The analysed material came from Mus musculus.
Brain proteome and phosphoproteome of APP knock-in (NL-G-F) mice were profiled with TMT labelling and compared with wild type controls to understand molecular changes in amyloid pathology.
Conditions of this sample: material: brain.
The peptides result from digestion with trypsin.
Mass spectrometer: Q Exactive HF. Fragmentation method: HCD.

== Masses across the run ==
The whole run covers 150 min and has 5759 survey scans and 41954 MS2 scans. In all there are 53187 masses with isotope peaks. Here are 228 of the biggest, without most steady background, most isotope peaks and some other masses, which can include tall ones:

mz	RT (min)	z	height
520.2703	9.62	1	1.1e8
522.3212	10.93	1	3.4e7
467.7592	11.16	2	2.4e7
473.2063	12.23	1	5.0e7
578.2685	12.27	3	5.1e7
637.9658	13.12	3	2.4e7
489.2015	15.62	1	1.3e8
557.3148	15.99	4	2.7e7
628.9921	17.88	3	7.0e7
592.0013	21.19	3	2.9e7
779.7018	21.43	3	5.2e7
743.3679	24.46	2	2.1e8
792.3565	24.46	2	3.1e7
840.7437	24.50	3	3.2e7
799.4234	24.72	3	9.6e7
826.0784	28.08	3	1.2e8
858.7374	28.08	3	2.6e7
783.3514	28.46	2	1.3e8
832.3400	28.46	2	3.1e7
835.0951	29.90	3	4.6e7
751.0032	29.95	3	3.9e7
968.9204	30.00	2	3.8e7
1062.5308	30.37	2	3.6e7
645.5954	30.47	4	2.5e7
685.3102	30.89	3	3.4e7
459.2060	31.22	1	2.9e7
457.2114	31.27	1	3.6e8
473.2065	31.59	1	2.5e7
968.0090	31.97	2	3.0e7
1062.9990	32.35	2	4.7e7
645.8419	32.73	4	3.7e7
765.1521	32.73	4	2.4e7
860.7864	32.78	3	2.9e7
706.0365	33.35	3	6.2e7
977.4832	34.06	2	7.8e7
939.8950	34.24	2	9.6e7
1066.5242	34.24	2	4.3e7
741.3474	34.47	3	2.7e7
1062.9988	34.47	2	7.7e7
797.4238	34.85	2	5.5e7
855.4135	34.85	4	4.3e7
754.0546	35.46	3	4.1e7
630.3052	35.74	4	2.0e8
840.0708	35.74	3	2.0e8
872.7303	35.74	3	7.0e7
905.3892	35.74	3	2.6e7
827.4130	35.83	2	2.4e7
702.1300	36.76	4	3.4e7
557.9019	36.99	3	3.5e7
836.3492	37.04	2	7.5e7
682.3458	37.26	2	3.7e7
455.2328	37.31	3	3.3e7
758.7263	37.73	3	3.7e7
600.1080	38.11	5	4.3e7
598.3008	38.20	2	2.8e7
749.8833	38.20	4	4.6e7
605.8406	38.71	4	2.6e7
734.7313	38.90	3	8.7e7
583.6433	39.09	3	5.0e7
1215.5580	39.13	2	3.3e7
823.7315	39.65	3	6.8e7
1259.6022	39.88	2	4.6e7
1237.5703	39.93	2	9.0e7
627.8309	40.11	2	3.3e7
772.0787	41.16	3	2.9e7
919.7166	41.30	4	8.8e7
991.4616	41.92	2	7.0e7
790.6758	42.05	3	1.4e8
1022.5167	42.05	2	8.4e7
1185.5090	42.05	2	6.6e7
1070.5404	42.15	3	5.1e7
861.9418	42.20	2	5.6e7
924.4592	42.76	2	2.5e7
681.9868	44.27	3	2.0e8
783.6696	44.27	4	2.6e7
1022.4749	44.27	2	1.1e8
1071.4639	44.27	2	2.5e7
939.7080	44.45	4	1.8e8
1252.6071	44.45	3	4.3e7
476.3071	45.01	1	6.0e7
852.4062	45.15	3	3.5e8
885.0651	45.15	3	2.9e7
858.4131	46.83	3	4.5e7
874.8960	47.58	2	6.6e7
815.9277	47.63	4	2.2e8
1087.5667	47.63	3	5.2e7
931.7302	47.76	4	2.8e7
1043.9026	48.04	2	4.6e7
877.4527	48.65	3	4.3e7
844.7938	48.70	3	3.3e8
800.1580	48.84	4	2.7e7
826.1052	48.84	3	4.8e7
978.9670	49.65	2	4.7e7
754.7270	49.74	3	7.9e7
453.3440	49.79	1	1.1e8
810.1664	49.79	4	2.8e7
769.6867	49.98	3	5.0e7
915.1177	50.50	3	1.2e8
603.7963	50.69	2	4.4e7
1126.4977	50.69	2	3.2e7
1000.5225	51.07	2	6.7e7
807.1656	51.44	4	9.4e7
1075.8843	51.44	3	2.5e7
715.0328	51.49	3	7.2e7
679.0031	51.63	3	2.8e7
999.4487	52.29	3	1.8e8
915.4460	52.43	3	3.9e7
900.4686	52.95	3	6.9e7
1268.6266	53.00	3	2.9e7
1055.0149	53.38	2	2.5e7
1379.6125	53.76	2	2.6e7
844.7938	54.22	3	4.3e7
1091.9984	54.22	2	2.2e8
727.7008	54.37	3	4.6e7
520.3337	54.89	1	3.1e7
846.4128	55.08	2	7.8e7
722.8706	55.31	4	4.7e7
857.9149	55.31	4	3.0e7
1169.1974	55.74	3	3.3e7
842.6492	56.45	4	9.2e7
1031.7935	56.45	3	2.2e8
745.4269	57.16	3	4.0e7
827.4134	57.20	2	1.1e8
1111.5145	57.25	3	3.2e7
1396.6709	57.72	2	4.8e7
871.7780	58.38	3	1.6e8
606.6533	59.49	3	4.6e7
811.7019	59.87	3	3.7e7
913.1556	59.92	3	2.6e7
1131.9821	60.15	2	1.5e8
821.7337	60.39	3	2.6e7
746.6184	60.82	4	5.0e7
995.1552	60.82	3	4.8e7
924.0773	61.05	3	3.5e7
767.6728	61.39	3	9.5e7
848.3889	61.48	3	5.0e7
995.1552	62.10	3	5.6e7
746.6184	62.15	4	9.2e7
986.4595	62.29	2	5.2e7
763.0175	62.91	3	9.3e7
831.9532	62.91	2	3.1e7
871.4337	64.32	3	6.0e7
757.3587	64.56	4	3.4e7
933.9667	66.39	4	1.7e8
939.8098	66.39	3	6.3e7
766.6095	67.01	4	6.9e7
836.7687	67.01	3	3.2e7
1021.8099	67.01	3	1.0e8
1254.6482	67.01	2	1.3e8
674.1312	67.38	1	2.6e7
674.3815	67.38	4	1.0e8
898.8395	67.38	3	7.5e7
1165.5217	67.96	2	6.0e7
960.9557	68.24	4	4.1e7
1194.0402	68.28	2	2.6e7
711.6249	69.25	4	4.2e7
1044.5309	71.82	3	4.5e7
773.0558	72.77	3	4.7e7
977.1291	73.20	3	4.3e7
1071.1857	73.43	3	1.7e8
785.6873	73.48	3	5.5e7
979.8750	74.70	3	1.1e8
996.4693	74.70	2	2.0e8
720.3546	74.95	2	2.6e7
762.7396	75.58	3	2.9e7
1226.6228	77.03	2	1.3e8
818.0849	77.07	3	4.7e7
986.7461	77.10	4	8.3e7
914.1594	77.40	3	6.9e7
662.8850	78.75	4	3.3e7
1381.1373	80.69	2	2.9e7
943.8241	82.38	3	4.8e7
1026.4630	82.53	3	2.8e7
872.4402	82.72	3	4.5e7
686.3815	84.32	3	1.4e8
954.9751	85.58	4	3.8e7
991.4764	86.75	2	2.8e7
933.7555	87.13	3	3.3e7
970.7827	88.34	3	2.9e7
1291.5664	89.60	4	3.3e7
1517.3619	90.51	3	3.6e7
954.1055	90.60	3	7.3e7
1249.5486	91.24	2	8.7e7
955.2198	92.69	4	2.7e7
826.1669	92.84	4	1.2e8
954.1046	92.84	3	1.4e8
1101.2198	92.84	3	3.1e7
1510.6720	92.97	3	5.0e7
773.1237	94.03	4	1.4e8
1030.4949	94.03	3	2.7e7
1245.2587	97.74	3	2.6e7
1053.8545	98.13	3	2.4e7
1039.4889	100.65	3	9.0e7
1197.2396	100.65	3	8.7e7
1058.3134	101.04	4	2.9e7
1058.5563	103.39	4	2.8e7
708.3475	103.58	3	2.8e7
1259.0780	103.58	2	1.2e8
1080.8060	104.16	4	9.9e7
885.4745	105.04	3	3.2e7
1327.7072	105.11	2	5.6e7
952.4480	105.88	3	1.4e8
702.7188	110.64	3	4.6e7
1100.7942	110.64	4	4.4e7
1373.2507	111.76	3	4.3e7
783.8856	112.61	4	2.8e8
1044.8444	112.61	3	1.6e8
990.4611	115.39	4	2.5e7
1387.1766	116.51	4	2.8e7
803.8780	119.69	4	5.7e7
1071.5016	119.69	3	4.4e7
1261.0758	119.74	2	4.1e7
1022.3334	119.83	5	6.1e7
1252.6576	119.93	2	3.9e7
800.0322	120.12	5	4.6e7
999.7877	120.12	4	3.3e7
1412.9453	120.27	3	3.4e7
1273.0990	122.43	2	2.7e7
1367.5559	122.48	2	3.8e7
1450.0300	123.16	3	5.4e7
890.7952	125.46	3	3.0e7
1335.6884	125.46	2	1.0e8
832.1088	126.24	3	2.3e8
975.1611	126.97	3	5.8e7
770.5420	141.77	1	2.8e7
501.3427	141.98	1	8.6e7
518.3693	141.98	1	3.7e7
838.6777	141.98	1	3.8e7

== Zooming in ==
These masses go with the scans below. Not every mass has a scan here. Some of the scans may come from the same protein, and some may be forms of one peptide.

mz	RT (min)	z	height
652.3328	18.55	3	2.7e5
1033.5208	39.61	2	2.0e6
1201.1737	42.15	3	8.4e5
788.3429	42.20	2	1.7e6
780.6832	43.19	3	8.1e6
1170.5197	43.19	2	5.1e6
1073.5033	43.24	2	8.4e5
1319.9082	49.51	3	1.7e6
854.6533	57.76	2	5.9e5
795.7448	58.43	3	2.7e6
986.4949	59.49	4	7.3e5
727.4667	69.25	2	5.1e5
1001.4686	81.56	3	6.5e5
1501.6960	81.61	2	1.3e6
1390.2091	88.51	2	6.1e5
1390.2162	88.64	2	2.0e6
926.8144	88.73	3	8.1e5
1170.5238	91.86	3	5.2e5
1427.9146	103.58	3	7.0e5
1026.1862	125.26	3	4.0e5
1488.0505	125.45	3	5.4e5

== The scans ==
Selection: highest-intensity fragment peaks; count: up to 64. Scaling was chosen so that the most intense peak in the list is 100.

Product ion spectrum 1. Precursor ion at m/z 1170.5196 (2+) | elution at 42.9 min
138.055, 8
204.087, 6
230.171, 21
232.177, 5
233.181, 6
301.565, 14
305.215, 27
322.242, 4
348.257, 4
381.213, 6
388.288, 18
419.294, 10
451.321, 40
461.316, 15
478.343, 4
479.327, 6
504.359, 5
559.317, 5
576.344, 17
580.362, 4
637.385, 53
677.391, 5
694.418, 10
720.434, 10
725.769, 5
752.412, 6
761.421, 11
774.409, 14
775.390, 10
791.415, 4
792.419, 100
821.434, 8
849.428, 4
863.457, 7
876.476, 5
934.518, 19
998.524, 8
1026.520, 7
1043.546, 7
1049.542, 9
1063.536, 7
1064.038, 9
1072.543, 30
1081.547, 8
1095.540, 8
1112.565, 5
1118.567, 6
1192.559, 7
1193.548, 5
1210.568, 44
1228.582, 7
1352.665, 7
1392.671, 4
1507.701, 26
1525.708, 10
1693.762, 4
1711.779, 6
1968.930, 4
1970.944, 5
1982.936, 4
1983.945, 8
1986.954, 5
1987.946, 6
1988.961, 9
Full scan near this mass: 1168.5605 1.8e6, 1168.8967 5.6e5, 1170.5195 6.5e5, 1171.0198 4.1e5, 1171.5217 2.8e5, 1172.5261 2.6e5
Proposed peptide: (+304.21)-RDTDAYS(+79.97)DLS(+79.97)DGEK(+304.21)
How sure: 0.99
Source protein: Protein FAM131B (Fam131b, Q3TY60)
Fragment matches: cleaved tag (305.215), y1 (451.321), b1 (461.316), b2-17 (559.317), b2 (576.344), y2 (580.362), y3 (637.385), b3 (677.391), y4 (752.412), b4-18 (774.409), b4-17 (775.390), b4 (792.419), y5-98 (821.434), b5 (863.457), y6-98 (934.518), a6 (998.524), b6 (1026.520), y7-98 (1049.542), b7-98 (1095.540), b8-98 (1210.568)

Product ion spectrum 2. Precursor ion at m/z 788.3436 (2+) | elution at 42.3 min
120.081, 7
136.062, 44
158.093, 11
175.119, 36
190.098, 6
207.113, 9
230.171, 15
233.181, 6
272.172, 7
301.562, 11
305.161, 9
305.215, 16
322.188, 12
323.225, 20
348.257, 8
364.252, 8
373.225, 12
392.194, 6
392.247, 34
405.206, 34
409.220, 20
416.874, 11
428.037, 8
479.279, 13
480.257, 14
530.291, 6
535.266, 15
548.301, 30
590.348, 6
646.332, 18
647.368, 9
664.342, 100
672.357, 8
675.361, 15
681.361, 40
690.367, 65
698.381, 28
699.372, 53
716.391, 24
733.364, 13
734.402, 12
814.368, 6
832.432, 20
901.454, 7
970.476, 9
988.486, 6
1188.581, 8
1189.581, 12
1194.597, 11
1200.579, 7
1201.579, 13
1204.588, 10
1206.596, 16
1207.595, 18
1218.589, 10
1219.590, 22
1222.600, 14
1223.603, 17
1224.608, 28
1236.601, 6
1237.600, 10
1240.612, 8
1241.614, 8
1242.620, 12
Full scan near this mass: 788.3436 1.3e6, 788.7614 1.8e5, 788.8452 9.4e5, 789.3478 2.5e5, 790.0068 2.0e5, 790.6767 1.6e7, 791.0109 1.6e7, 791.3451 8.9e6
Proposed peptide: (+304.21)-SSS(+79.97)VS(+79.97)PSASFR
How sure: 0.85
Other contenders: (+304.21)-SSS(+79.97)VSPS(+79.97)ASFR 0.10
Source protein: Transducin-like enhancer protein 4 (Tle4, Q62441)
Fragment matches (best match): imm F (120.081), y1-17 (158.093), y1 (175.119), y2-17 (305.161), cleaved tag (305.215), y2 (322.188), a1 (364.252), y3-17 (392.194), b1 (392.247), y3 (409.220), b2 (479.279), y4 (480.257), b3-98 (548.301), y6-18 (646.332), b4-98 (647.368), y6 (664.342), y7-98 (733.364), b5-98 (814.368), y8-98 (832.432)

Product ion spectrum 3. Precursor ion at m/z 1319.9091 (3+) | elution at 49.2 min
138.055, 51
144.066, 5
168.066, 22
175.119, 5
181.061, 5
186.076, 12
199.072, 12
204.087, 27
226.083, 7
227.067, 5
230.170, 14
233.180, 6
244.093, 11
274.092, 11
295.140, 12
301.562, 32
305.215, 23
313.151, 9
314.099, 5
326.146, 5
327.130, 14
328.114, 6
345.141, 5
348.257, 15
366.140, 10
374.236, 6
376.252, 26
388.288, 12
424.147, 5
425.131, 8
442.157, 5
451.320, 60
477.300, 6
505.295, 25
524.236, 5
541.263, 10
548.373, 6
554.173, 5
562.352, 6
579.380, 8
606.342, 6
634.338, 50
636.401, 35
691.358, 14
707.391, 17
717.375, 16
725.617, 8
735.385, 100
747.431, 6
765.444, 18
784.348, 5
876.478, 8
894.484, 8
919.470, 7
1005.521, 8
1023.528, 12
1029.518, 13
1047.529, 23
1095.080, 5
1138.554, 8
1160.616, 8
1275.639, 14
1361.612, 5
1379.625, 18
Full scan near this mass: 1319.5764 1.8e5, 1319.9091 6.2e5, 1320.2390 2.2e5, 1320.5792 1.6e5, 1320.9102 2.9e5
Proposed peptide: (+304.21)-AEETPSQLDQDTQVQDM(+15.99)DEGS(+79.97)DDEEEGQK(+304.21)
How sure: 0.80
Other contenders: (+304.21)-AEETPSQLDQDT(+79.97)QVQDM(+15.99)DEGSDDEEEGQK(+304.21) 0.05
Source protein: Splicing factor 3A subunit 1 (Sf3a1, Q8K4Z5)
Fragment matches (best match): internal DQ (244.093), internal PSQ-18 (295.140), cleaved tag (305.215), internal PSQ (313.151), internal QDT-18 (327.130), internal QDT (345.141), a1 (348.257), b1 (376.252), y1 (451.320), a2 (477.300), b2 (505.295), internal PSQLD (541.263), y2-17 (562.352), y2 (579.380), a3 (606.342), b3 (634.338), y3 (636.401), a4 (707.391), b4-18 (717.375), b4 (735.385), y4-18 (747.431), y4 (765.444), y5-18 (876.478), y5 (894.484), b6 (919.470), y6-18 (1005.521), y6 (1023.528), b7-18 (1029.518), b7 (1047.529), y7 (1138.554), b8 (1160.616), b9 (1275.639), y10-98 (1379.625)

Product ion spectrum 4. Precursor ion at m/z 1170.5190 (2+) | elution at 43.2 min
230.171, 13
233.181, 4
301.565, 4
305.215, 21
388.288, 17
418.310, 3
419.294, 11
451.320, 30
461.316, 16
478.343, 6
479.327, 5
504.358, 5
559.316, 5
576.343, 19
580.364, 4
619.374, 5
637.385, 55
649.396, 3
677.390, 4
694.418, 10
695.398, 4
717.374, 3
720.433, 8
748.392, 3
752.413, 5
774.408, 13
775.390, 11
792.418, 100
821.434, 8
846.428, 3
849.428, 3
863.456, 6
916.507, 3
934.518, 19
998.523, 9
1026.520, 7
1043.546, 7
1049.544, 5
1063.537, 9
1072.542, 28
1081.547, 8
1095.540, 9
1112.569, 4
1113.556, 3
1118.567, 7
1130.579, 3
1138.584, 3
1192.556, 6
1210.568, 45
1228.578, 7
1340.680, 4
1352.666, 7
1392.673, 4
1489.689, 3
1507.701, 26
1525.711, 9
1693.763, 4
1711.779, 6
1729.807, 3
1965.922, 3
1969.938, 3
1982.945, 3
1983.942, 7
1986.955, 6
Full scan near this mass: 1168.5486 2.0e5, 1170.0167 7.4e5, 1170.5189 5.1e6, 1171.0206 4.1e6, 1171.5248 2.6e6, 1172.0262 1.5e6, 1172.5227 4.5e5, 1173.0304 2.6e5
The same precursor as scan 1 and at about the same time. Recurring here: that scan's b3, b4, b5, b6, y1, y2, y3 and y4.
Proposed peptide: (+304.21)-RDTDAYS(+79.97)DLS(+79.97)DGEK(+304.21)
How sure: 0.99
Source protein: Protein FAM131B (Fam131b, Q3TY60)
Fragment matches: cleaved tag (305.215), y1 (451.320), b1 (461.316), b2-17 (559.316), b2 (576.343), y2 (580.364), y3-18 (619.374), y3 (637.385), a3 (649.396), b3 (677.390), y4 (752.413), b4-18 (774.408), b4-17 (775.390), b4 (792.418), y5-98 (821.434), b5-17 (846.428), b5 (863.456), y6-98 (934.518), a6 (998.523), b6 (1026.520), y7-98 (1049.544), b7-98 (1095.540), b8-98 (1210.568)

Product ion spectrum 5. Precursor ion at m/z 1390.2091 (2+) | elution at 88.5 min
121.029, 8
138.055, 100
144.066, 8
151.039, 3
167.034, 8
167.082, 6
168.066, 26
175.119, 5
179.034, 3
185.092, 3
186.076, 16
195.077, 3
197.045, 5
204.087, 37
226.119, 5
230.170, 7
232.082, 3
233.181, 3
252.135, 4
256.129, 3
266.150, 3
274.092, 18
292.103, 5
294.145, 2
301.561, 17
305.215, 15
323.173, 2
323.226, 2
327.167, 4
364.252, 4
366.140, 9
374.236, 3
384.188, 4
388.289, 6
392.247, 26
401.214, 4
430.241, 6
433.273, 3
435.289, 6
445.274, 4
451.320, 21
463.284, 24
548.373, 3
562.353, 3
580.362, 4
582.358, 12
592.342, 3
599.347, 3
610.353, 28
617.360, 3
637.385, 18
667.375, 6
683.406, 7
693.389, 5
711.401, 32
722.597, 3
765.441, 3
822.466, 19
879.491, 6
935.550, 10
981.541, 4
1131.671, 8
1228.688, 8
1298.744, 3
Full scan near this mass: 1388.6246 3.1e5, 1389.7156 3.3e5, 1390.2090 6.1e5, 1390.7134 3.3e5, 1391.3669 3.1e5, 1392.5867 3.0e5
Proposed peptide: (+304.21)-SAFTPATATGSS(+79.97)PSPVLGQGEK(+304.21) at M+1
How sure: 0.40
Other contenders: (+304.21)-SAFTPATATGSSPS(+79.97)PVLGQGEK(+304.21) at M+1 0.35; (+304.21)-SAFTPATATGS(+79.97)SPSPVLGQGEK(+304.21) at M+1 0.10; (+304.21)-SAFTPAT(+79.97)ATGSSPSPVLGQGEK(+304.21) at M+1 0.10
Source protein: Intersectin-1 (Itsn1, Q9Z0R4)
Fragment matches (best match): cleaved tag (305.215), a1 (364.252), b1 (392.247), a2 (435.289), b2-18 (445.274), y1 (451.320), b2 (463.284), y2-18 (562.353), y2 (580.362), a3 (582.358), b3-18 (592.342), b3 (610.353), y3 (637.385), a4 (683.406), b4-18 (693.389), b4 (711.401), y4 (765.441), y5 (822.466), b6 (879.491), y6 (935.550), y8 (1131.671)

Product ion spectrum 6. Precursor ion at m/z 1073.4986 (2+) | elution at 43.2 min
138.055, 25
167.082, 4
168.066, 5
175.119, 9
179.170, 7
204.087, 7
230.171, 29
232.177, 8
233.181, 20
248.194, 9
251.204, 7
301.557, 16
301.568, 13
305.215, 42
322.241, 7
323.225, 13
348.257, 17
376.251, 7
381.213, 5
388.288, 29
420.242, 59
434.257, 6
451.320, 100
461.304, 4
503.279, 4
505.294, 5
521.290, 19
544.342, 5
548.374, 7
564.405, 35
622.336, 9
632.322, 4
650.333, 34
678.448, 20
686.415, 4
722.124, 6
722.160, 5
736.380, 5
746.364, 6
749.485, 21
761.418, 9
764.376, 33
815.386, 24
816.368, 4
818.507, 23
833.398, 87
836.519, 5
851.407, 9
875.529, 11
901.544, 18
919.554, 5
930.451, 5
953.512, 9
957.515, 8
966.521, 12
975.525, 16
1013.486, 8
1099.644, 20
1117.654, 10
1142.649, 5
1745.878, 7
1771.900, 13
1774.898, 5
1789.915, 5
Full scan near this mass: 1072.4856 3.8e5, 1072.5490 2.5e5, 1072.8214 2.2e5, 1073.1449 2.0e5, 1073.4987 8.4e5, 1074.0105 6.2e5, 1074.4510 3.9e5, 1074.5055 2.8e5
Proposed peptide: (+304.21)-DTENS(+79.97)PTTS(+79.97)ANLK(+304.21)
How sure: 0.50
Other contenders: (+304.21)-DTENS(+79.97)PTT(+79.97)SANLK(+304.21) 0.40; (+304.21)-DTENS(+79.97)PT(+79.97)TSANLK(+304.21) 0.05
Source protein: Brain enriched myelin associated protein 1 (Bcas1, F7BNZ5)
Fragment matches (best match): cleaved tag (305.215), b1 (420.242), y1 (451.320), b2-18 (503.279), b2 (521.290), y2 (564.405), a3 (622.336), b3-18 (632.322), b3 (650.333), y3 (678.448), a4 (736.380), b4-18 (746.364), y4 (749.485), b4 (764.376), y5-98 (818.507), b5-98 (833.398), y6-98 (919.554), b6-98 (930.451), y8-98 (1117.654)

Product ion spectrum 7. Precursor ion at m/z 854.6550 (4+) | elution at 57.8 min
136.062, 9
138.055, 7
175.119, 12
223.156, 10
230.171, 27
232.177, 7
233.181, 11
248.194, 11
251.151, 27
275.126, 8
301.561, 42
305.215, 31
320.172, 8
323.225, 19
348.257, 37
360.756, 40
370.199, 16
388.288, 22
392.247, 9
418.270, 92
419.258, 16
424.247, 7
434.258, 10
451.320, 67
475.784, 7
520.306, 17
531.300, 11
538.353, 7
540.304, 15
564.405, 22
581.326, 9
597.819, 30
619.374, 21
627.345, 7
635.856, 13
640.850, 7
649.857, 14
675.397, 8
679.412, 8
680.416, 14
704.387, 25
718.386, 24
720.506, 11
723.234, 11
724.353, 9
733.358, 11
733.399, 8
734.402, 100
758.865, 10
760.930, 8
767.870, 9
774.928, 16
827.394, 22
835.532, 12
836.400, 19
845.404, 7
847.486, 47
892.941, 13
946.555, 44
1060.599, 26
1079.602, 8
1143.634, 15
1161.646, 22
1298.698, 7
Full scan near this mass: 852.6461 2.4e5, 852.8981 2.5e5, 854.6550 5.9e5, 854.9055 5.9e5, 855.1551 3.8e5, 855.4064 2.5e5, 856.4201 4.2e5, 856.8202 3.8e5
Proposed peptide: (+304.21)-NTVDLVNTHHLHS(+79.97)SS(+79.97)DDEDDRLK(+304.21)
How sure: 0.50
Other contenders: (+304.21)-NTVDLVNTHHLHS(+79.97)S(+79.97)SDDEDDRLK(+304.21) 0.45
Source protein: Serine/threonine-protein phosphatase 6 regulatory subunit 1 (Ppp6r1, Q7TSI3)
Fragment matches (best match): internal HL-28 (223.156), internal HL (251.151), internal HH (275.126), cleaved tag (305.215), y3^2+ (360.756), y4^2+ (418.270), b1 (419.258), y1 (451.320), y5^2+ (475.784), b2 (520.306), y6-18^2+ (531.300), y6^2+ (540.304), y2 (564.405), y7^2+ (597.819), b3 (619.374), b9-18^2+ (640.850), b9^2+ (649.857), b10^2+ (718.386), y3 (720.506), y10-98^2+ (733.358), b4 (734.402), b11^2+ (774.928), y4 (835.532), b5 (847.486), b6 (946.555), b7 (1060.599), y6 (1079.602), b8-18 (1143.634), b8 (1161.646), b9 (1298.698)

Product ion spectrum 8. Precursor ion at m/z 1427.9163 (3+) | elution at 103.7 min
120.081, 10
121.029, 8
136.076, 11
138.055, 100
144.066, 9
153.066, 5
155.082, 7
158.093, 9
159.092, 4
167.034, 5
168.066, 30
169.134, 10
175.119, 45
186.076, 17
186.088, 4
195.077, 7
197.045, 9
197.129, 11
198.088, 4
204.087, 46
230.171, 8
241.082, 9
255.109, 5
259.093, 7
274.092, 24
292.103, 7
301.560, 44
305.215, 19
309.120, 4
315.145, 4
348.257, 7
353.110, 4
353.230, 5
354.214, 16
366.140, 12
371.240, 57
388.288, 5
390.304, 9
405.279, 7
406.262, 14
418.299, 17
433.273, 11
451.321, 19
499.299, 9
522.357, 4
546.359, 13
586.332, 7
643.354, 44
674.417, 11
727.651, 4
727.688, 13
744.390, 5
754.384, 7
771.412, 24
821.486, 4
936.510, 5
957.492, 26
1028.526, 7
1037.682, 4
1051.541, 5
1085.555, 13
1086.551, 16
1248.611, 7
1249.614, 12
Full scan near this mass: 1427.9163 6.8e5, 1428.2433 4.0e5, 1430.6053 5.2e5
Proposed peptide: (+304.21)-IQQFDDEEEEEEEGQGS(+79.97)AES(+79.97)DGEYGAWQGSQPVR at M+2
How sure: 0.85
Source protein: Serine/threonine-protein phosphatase 6 regulatory subunit 1 (Ppp6r1, Q7TSI3)
Fragment matches: imm F (120.081), imm Y (136.076), y1-17 (158.093), imm W (159.092), y1 (175.119), cleaved tag (305.215), internal GAW (315.145), y3-18 (353.230), y3-17 (354.214), y3 (371.240), a1 (390.304), b1 (418.299), y4 (499.299), b2 (546.359), y5 (586.332), y6 (643.354), b3 (674.417), y7-17 (754.384), y7 (771.412), b4 (821.486), b5 (936.510), y8 (957.492), y9 (1028.526), b6 (1051.541), y10 (1085.555), y10 isotope (1086.551), y11 (1248.611), y11 isotope (1249.614)

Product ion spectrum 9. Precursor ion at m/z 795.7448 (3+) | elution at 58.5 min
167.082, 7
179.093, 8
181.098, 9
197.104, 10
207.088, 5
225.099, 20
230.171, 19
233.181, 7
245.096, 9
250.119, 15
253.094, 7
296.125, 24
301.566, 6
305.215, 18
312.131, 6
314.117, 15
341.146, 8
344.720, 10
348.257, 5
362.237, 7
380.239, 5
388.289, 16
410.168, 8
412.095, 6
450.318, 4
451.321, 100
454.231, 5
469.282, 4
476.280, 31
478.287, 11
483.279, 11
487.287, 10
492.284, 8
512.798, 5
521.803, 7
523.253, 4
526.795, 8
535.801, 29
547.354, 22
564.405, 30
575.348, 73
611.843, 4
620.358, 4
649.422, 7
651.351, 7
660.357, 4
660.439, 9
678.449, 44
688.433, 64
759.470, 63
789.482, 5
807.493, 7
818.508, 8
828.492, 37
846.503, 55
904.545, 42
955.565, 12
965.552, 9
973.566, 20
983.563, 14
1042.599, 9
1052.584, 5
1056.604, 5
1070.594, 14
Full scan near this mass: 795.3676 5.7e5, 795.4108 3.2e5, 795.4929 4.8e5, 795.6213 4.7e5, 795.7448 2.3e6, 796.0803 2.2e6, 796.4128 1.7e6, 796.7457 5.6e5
Proposed peptide: (+304.21)-GNVLASHSPM(+15.99)S(+79.97)PENIK(+304.21)
How sure: 0.99
Source protein: Dedicator of cytokinesis protein 3 (Dock3, Q8CIQ7)
Fragment matches: internal SH-28 (197.104), internal SH-18 (207.088), internal SH (225.099), internal PM(+15.99) (245.096), cleaved tag (305.215), internal SHS (312.131), internal PEN (341.146), b1 (362.237), internal PM(+15.99)S(+79.97) (412.095), y1 (451.321), internal PENI (454.231), b2 (476.280), b7-18^2+ (483.279), y6-98^2+ (487.287), b7^2+ (492.284), b8-18^2+ (526.795), b8^2+ (535.801), a3 (547.354), y2 (564.405), b3 (575.348), y3-18 (660.439), y3 (678.449), b4 (688.433), b5 (759.470), y4-18 (789.482), y4 (807.493), a6 (818.508), b6-18 (828.492), b6 (846.503), y5 (904.545), a7 (955.565), b7-18 (965.552), y6-98 (973.566), b7 (983.563), a8 (1042.599), b8-18 (1052.584), b8 (1070.594)

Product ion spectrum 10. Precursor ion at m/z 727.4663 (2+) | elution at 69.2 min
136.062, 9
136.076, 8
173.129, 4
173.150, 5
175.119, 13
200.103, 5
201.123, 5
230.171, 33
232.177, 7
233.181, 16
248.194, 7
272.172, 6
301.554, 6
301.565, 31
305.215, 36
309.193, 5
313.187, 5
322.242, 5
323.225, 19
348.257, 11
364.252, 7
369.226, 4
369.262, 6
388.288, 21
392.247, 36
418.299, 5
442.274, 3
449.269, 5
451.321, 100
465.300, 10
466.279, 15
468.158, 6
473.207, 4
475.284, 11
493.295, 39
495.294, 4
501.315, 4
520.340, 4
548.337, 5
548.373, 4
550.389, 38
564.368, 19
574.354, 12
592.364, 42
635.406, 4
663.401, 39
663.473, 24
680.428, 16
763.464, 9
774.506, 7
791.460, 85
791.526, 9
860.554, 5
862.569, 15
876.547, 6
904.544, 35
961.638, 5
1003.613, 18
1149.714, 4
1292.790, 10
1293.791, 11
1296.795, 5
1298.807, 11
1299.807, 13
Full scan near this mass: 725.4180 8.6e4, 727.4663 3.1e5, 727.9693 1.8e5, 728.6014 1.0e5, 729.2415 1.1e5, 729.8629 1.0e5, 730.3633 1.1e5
Proposed peptide: (+304.21)-STVAQLVK(+304.21)
How sure: 0.99
Source protein: ATP synthase F(1) complex subunit alpha, mitochondrial (Atp5f1a, Q03265)
Fragment matches: internal TV-28 (173.129), internal AQ (200.103), internal TV (201.123), cleaved tag (305.215), internal AQL (313.187), a1 (364.252), b1 (392.247), y1 (451.321), a2 (465.300), b2-18 (475.284), b2 (493.295), y2 (550.389), a3 (564.368), b3-18 (574.354), b3 (592.364), a4 (635.406), b4 (663.401), y3 (663.473), a5 (763.464), y4-17 (774.506), b5 (791.460), y4 (791.526), y5 (862.569), a6 (876.547), b6 (904.544), y6 (961.638), b7 (1003.613)

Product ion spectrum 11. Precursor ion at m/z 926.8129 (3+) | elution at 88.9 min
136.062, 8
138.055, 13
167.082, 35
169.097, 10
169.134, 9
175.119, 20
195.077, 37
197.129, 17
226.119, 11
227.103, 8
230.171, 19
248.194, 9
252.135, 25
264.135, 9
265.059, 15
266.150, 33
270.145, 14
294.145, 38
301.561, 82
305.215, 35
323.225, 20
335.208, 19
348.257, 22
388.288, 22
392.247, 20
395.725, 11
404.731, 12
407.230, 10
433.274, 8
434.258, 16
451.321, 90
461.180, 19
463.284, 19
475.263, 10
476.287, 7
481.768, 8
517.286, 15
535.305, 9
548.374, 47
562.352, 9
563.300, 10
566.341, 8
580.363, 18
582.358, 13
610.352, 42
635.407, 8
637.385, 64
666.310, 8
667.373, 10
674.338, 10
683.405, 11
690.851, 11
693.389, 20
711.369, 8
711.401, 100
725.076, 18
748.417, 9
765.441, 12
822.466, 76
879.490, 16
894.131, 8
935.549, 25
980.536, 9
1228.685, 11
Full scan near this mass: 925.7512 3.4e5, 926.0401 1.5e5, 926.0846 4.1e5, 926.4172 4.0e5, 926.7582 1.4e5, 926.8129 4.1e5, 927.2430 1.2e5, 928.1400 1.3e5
Proposed peptide: (+304.21)-SAFTPAT(+79.97)ATGSSPSPVLGQGEK(+304.21)
How sure: 0.60
Other contenders: (+304.21)-SAFTPATATGSS(+79.97)PSPVLGQGEK(+304.21) 0.15; (+304.21)-SAFTPATATGSSPS(+79.97)PVLGQGEK(+304.21) 0.15; (+304.21)-SAFTPATAT(+79.97)GSSPSPVLGQGEK(+304.21) 0.05
Source protein: Intersectin-1 (Itsn1, Q9Z0R4)
Fragment matches (best match): internal TPA-18 (252.135), internal TPA (270.145), cleaved tag (305.215), b1 (392.247), y1 (451.321), b2 (463.284), y2-18 (562.352), y8^2+ (566.341), y2 (580.363), a3 (582.358), b3 (610.352), y3 (637.385), a4 (683.405), b4-18 (693.389), b4 (711.401), y4-17 (748.417), y4 (765.441), y5 (822.466), b6 (879.490), y6 (935.549)

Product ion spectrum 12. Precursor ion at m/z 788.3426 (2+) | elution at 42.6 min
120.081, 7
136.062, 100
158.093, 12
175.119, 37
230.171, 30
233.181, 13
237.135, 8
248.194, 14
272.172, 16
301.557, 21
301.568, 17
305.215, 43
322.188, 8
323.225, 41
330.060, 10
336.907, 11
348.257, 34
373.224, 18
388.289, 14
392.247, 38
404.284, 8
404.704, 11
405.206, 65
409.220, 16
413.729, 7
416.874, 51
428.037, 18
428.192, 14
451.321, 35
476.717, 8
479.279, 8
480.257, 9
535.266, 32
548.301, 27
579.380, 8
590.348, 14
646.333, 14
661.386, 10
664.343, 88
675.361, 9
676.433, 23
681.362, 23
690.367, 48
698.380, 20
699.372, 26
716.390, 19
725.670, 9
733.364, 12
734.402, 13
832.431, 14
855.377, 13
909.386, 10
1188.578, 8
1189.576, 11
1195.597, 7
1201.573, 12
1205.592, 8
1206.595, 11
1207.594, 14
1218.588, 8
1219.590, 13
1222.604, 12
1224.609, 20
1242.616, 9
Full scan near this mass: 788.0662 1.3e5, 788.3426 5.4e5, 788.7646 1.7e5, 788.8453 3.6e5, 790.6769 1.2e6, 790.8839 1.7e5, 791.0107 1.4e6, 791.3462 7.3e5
Same precursor as scan 2 and at about the same time. Shared peaks include that scan's b1, b2, y1, y2, y3, y4 and y6.
Proposed peptide: (+304.21)-SSS(+79.97)VS(+79.97)PSASFR
How sure: 0.75
Other contenders: (+304.21)-SSS(+79.97)VSPS(+79.97)ASFR 0.20
Source protein: Transducin-like enhancer protein 4 (Tle4, Q62441)
Fragment matches (best match): imm F (120.081), y1-17 (158.093), y1 (175.119), cleaved tag (305.215), y2 (322.188), b1 (392.247), y3 (409.220), b2 (479.279), y4 (480.257), b3-98 (548.301), y6-18 (646.333), y6 (664.343), y7-98 (733.364), y8-98 (832.431)

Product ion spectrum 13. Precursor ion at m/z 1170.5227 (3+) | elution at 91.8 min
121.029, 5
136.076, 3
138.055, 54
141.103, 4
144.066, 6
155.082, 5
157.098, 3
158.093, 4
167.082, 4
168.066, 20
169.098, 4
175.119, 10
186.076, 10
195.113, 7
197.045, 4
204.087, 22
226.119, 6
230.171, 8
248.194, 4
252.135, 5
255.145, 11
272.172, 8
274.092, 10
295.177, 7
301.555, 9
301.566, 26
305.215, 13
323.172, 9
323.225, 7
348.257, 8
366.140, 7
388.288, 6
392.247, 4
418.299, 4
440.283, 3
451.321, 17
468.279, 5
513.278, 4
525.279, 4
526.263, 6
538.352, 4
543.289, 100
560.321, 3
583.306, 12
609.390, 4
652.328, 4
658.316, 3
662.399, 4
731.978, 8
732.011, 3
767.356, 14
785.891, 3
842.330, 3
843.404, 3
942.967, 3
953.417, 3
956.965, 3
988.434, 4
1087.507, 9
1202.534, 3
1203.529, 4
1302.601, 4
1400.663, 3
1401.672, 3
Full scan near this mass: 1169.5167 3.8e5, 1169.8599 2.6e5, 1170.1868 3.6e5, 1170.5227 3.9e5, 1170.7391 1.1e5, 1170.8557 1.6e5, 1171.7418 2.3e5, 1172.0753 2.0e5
Proposed peptide: (+304.21)-YDS(+79.97)DGEK(+304.21)S(+79.97)DDNLVVDVSNEDPSSPR at M+2
How sure: 0.98
Source protein: Transducin-like enhancer protein 4 (Tle4, Q62441)
Fragment matches: imm Y (136.076), y1-17 (158.093), y1 (175.119), y2-17 (255.145), y2 (272.172), cleaved tag (305.215), a1 (440.283), b1 (468.279), y5-18 (525.279), y5-17 (526.263), y5 (543.289), b2 (583.306), b3-98 (652.328), y6 (658.316), b4-98 (767.356), b6-98 (953.417), y9 (988.434), y10 (1087.507), y11 (1202.534), y11 isotope (1203.529), y13 (1400.663), y13 isotope (1401.672)

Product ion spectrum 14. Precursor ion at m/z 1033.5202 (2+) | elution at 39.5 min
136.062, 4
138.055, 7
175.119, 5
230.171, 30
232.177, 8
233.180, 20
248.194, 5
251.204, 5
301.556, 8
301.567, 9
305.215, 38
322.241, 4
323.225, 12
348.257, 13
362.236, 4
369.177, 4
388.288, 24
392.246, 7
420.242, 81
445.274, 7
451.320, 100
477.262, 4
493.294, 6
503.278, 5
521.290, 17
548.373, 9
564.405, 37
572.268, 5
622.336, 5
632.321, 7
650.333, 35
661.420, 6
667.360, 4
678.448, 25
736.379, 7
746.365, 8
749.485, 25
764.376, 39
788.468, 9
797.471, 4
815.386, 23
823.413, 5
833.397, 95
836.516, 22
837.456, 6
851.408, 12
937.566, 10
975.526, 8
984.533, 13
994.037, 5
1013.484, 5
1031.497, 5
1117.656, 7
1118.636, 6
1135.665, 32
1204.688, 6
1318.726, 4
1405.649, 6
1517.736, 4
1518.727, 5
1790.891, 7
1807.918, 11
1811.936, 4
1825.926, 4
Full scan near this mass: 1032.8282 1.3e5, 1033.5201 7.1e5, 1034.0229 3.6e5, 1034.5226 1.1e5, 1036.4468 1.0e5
Proposed peptide: (+304.21)-DTENS(+79.97)PTTSANLK(+304.21)
How sure: 0.95
Source protein: Brain enriched myelin associated protein 1 (Bcas1, F7BNZ5)
Fragment matches: cleaved tag (305.215), a1 (392.246), b1 (420.242), y1 (451.320), a2 (493.294), b2-18 (503.278), b2 (521.290), y2 (564.405), internal PTTSAN (572.268), a3 (622.336), b3-18 (632.321), b3 (650.333), y3-17 (661.420), y3 (678.448), a4 (736.379), b4-18 (746.365), y4 (749.485), b4 (764.376), y12-17^2+ (815.386), b5-98 (833.397), y5 (836.516), y6 (937.566), prec-98^2+ (984.533), b7-98 (1031.497), y8-18 (1117.656), y8-17 (1118.636), y8 (1135.665), y9-98 (1204.688), y10-98 (1318.726), b12-98 (1517.736), b12-98 isotope (1518.727)

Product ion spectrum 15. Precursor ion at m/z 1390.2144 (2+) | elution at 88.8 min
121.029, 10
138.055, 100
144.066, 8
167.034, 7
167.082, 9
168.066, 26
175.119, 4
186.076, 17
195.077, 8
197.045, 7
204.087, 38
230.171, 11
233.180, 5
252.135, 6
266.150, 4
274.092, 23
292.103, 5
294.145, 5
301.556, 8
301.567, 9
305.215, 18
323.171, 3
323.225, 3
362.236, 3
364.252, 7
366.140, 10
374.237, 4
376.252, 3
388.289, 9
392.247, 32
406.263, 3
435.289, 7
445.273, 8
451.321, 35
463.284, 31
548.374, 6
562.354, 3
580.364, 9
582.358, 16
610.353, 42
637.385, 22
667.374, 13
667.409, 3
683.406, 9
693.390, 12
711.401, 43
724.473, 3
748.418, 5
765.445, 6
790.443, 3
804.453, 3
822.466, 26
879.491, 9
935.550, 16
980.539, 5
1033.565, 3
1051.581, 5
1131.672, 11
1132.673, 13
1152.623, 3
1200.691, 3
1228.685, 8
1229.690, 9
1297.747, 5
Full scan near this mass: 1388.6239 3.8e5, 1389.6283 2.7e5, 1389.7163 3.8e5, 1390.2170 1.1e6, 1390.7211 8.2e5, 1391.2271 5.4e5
Proposed peptide: (+304.21)-SAFTPATATGSSPS(+79.97)PVLGQGEK(+304.21) at M+1
How sure: 0.80
Other contenders: (+304.21)-SAFTPATATGSS(+79.97)PSPVLGQGEK(+304.21) at M+1 0.15
Source protein: Intersectin-1 (Itsn1, Q9Z0R4)
Fragment matches (best match): cleaved tag (305.215), a1 (364.252), b1 (392.247), a2 (435.289), b2-18 (445.273), y1 (451.321), b2 (463.284), y2-18 (562.354), y2 (580.364), a3 (582.358), b3 (610.353), y3 (637.385), a4 (683.406), b4-18 (693.390), b4 (711.401), y4-17 (748.418), y4 (765.445), b5-18 (790.443), y5-18 (804.453), y5 (822.466), b6 (879.491), y6 (935.550), b7 (980.539), b8-18 (1033.565), b8 (1051.581), y8 (1131.672), y8 isotope (1132.673), b9 (1152.623), y9-98 (1200.691), y10-98 (1297.747)

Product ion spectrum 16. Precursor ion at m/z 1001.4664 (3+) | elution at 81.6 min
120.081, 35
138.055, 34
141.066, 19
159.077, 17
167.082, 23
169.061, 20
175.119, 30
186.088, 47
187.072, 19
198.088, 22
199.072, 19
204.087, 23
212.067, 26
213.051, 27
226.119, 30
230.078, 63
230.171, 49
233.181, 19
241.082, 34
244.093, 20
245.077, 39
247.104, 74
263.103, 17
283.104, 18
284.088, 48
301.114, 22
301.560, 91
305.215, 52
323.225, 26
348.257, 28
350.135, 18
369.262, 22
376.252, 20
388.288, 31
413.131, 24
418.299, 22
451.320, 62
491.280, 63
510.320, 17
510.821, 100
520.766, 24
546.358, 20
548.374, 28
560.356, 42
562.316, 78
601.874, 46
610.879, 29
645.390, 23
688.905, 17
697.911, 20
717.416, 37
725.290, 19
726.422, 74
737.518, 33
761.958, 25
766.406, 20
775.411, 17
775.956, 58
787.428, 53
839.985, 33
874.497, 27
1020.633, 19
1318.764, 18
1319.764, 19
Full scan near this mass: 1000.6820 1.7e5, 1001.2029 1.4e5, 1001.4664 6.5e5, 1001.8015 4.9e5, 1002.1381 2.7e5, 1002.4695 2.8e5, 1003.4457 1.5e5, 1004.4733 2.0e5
Proposed peptide: (+304.21)-K(+304.21)VS(+79.97)DVTSSGVQSFDEEEGDANN
How sure: 0.90
Source protein: Protein FAM131B (Fam131b, Q3TY60)
Fragment matches: imm F (120.081), y2-17 (230.078), internal GDA (244.093), y2 (247.104), y3-17 (301.114), cleaved tag (305.215), internal SFD (350.135), b1^2+ (369.262), b4-98^2+ (510.821), b5-98^2+ (560.356), b6-98^2+ (610.879), b8-98^2+ (697.911), b9-98^2+ (726.422), b1 (737.518), b9-18^2+ (766.406), b9^2+ (775.411), b10-98^2+ (775.956), b11-98^2+ (839.985), b4-98 (1020.633)

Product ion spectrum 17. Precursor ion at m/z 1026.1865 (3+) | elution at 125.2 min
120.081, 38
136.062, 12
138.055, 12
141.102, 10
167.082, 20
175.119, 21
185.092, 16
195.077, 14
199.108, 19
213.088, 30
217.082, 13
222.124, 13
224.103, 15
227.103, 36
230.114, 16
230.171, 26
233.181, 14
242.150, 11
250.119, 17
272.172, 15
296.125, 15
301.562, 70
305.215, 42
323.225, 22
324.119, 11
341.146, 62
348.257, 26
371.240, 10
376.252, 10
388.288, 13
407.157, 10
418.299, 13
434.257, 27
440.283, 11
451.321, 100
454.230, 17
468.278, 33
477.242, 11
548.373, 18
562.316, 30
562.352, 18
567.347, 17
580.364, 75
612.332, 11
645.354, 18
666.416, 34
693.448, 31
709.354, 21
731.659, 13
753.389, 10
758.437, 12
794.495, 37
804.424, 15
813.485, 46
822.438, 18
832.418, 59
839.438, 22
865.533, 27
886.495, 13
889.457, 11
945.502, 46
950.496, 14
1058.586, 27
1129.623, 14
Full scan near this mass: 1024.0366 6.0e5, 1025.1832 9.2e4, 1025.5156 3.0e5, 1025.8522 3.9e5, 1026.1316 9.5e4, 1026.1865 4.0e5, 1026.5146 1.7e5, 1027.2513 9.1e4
Proposed peptide: (+304.21)-EQM(+15.99)IQGQDS(+79.97)PEPDQLLATLEK(+304.21) at M+2
How sure: 0.95
Source protein: Serine/threonine-protein phosphatase 6 regulatory subunit 1 (Ppp6r1, Q7TSI3)
Fragment matches: cleaved tag (305.215), internal PDQ (341.146), b1 (434.257), y1 (451.321), internal PDQL (454.230), b2 (562.316), y2-18 (562.352), y2 (580.364), b3-64 (645.354), y3 (693.448), b3 (709.354), b4-64 (758.437), y4 (794.495), b4-18 (804.424), b4 (822.438), y5 (865.533), b5-64 (886.495), b5 (950.496)

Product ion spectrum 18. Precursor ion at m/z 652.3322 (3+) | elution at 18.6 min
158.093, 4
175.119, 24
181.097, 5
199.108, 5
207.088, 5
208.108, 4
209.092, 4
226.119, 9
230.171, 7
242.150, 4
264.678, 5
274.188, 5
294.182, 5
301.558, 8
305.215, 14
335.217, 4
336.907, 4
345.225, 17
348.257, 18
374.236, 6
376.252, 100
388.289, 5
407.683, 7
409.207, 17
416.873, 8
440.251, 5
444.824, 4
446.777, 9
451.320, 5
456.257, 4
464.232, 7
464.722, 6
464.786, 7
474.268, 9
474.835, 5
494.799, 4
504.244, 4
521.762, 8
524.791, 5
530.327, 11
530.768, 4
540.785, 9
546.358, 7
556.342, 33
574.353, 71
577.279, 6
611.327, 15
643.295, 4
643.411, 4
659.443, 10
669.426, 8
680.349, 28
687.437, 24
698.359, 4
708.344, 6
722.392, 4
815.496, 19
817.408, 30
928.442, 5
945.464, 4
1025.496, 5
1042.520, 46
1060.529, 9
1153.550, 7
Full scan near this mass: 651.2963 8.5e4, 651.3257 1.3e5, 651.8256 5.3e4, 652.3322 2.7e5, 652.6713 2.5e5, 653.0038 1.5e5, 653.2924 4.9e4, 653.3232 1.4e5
Proposed peptide: (+304.21)-APTIQPQHS(+79.97)HEAVR
How sure: 0.99
Source protein: Protein FAM131B (Fam131b, Q3TY60)
Fragment matches: y1-17 (158.093), y1 (175.119), internal PT-18 (181.097), internal PT (199.108), internal QP (226.119), internal IQ (242.150), y2 (274.188), cleaved tag (305.215), y3 (345.225), a1 (348.257), b1 (376.252), y7-98^2+ (409.207), internal PTIQ (440.251), y4-18 (456.257), y4 (474.268), y9-98^2+ (521.762), a3 (546.358), b3-18 (556.342), b3 (574.353), y5 (611.327), a4 (659.443), b4-18 (669.426), y6-98 (680.349), b4 (687.437), b5 (815.496), y7-98 (817.408), y8-98 (945.464), y9-98 (1042.520)

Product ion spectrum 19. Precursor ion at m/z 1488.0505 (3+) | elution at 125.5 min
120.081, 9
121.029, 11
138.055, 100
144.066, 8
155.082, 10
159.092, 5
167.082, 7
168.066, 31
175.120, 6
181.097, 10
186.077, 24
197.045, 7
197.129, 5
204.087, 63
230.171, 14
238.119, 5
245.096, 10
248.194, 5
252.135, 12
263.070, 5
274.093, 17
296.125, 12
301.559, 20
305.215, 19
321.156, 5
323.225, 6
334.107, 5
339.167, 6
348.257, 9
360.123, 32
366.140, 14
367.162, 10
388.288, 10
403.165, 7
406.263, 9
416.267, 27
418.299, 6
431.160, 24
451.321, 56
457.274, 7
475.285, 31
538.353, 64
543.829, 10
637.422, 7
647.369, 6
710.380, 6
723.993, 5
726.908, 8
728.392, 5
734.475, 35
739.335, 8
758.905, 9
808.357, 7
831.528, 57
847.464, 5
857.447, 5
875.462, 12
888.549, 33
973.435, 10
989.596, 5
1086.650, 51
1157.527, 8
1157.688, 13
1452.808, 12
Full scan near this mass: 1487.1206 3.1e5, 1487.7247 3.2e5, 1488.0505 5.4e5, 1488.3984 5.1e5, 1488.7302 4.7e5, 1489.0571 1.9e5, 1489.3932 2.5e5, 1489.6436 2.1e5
Proposed peptide: (+304.21)-TS(+79.97)PSSFPSPSTQPPGPSWTATFDTVPM(+15.99)DAPTGPPVSK(+304.21) at M+1
How sure: 0.80
Source protein: Serine/threonine-protein phosphatase 6 regulatory subunit 1 (Ppp6r1, Q7TSI3), if the peptide is right
Fragment matches: imm F (120.081), internal PG (155.082), imm W (159.092), internal VP (197.129), internal PM(+15.99) (245.096), internal PPG (252.135), internal M(+15.99)D (263.070), cleaved tag (305.215), internal M(+15.99)DA (334.107), internal PGPS (339.167), internal PM(+15.99)D (360.123), b1 (406.263), y5^2+ (416.267), internal PM(+15.99)DA (431.160), y1 (451.321), b2-98 (475.285), y2 (538.353), y8^2+ (543.829), y3 (637.422), y11^2+ (710.380), y12-64^2+ (726.908), y4 (734.475), b4-18 (739.335), y12^2+ (758.905), y5 (831.528), y6 (888.549), b6-18 (973.435), y7 (989.596), y8 (1086.650), b8-18 (1157.527), y9 (1157.688), y12-64 (1452.808)

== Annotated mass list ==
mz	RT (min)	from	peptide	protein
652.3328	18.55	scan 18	(+304.21)-APTIQPQHS(+79.97)HEAVR	Fam131b
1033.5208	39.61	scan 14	(+304.21)-DTENS(+79.97)PTTSANLK(+304.21)	Bcas1
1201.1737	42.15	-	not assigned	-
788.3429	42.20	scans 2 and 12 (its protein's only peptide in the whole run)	(+304.21)-SSS(+79.97)VS(+79.97)PSASFR (site uncertain)	Tle4 (rests on one peptide)
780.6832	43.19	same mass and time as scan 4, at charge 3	(+304.21)-RDTDAYS(+79.97)DLS(+79.97)DGEK(+304.21)	Fam131b
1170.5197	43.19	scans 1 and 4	(+304.21)-RDTDAYS(+79.97)DLS(+79.97)DGEK(+304.21)	Fam131b
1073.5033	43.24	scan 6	(+304.21)-DTENS(+79.97)PTTS(+79.97)ANLK(+304.21) (site uncertain)	Bcas1
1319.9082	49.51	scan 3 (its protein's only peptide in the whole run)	(+304.21)-AEETPSQLDQDTQVQDM(+15.99)DEGS(+79.97)DDEEEGQK(+304.21) (site uncertain)	Sf3a1 (rests on one peptide)
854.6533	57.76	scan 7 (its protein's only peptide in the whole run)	(+304.21)-NTVDLVNTHHLHS(+79.97)SS(+79.97)DDEDDRLK(+304.21) (site uncertain)	Ppp6r1 (rests on one peptide)
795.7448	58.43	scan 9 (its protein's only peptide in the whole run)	(+304.21)-GNVLASHSPM(+15.99)S(+79.97)PENIK(+304.21)	Dock3 (rests on one peptide)
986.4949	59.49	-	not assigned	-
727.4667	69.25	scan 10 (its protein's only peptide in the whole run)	(+304.21)-STVAQLVK(+304.21)	Atp5f1a (rests on one peptide)
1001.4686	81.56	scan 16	(+304.21)-K(+304.21)VS(+79.97)DVTSSGVQSFDEEEGDANN	Fam131b
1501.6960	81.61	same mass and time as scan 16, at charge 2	(+304.21)-K(+304.21)VS(+79.97)DVTSSGVQSFDEEEGDANN	Fam131b
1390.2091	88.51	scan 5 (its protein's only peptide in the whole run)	(+304.21)-SAFTPATATGSS(+79.97)PSPVLGQGEK(+304.21) at M+1 (site uncertain)	Itsn1 (rests on one peptide)
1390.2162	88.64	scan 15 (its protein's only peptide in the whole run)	(+304.21)-SAFTPATATGSSPS(+79.97)PVLGQGEK(+304.21) at M+1 (site uncertain)	Itsn1 (rests on one peptide)
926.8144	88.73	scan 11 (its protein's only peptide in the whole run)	(+304.21)-SAFTPAT(+79.97)ATGSSPSPVLGQGEK(+304.21) (site uncertain)	Itsn1 (rests on one peptide)
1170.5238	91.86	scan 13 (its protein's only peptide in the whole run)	(+304.21)-YDS(+79.97)DGEK(+304.21)S(+79.97)DDNLVVDVSNEDPSSPR at M+2	Tle4 (rests on one peptide)
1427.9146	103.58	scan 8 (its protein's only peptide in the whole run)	(+304.21)-IQQFDDEEEEEEEGQGS(+79.97)AES(+79.97)DGEYGAWQGSQPVR at M+2	Ppp6r1 (rests on one peptide)
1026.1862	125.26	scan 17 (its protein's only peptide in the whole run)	(+304.21)-EQM(+15.99)IQGQDS(+79.97)PEPDQLLATLEK(+304.21) at M+2	Ppp6r1 (rests on one peptide)
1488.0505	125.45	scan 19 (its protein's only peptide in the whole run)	(+304.21)-TS(+79.97)PSSFPSPSTQPPGPSWTATFDTVPM(+15.99)DAPTGPPVSK(+304.21) at M+1 (uncertain)	Ppp6r1, if the peptide is right (rests on one peptide)

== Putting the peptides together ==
- Scans 1, 4, 16 and 18: 3 peptides of Protein FAM131B (Fam131b, Q3TY60). These scans cover residues 94-121 and 311-332 of its 332 residues.
- Scans 2, 12 and 13: 2 peptides of Transducin-like enhancer protein 4 (Tle4, Q62441). These scans cover residues 204-214 and 243-267 of its 773 residues.
- Scans 7, 8 and 17: 3 peptides of Serine/threonine-protein phosphatase 6 regulatory subunit 1 (Ppp6r1, Q7TSI3). These scans cover residues 224-244, 517-539 and 617-650 of its 856 residues. Scan 19 may belong here too.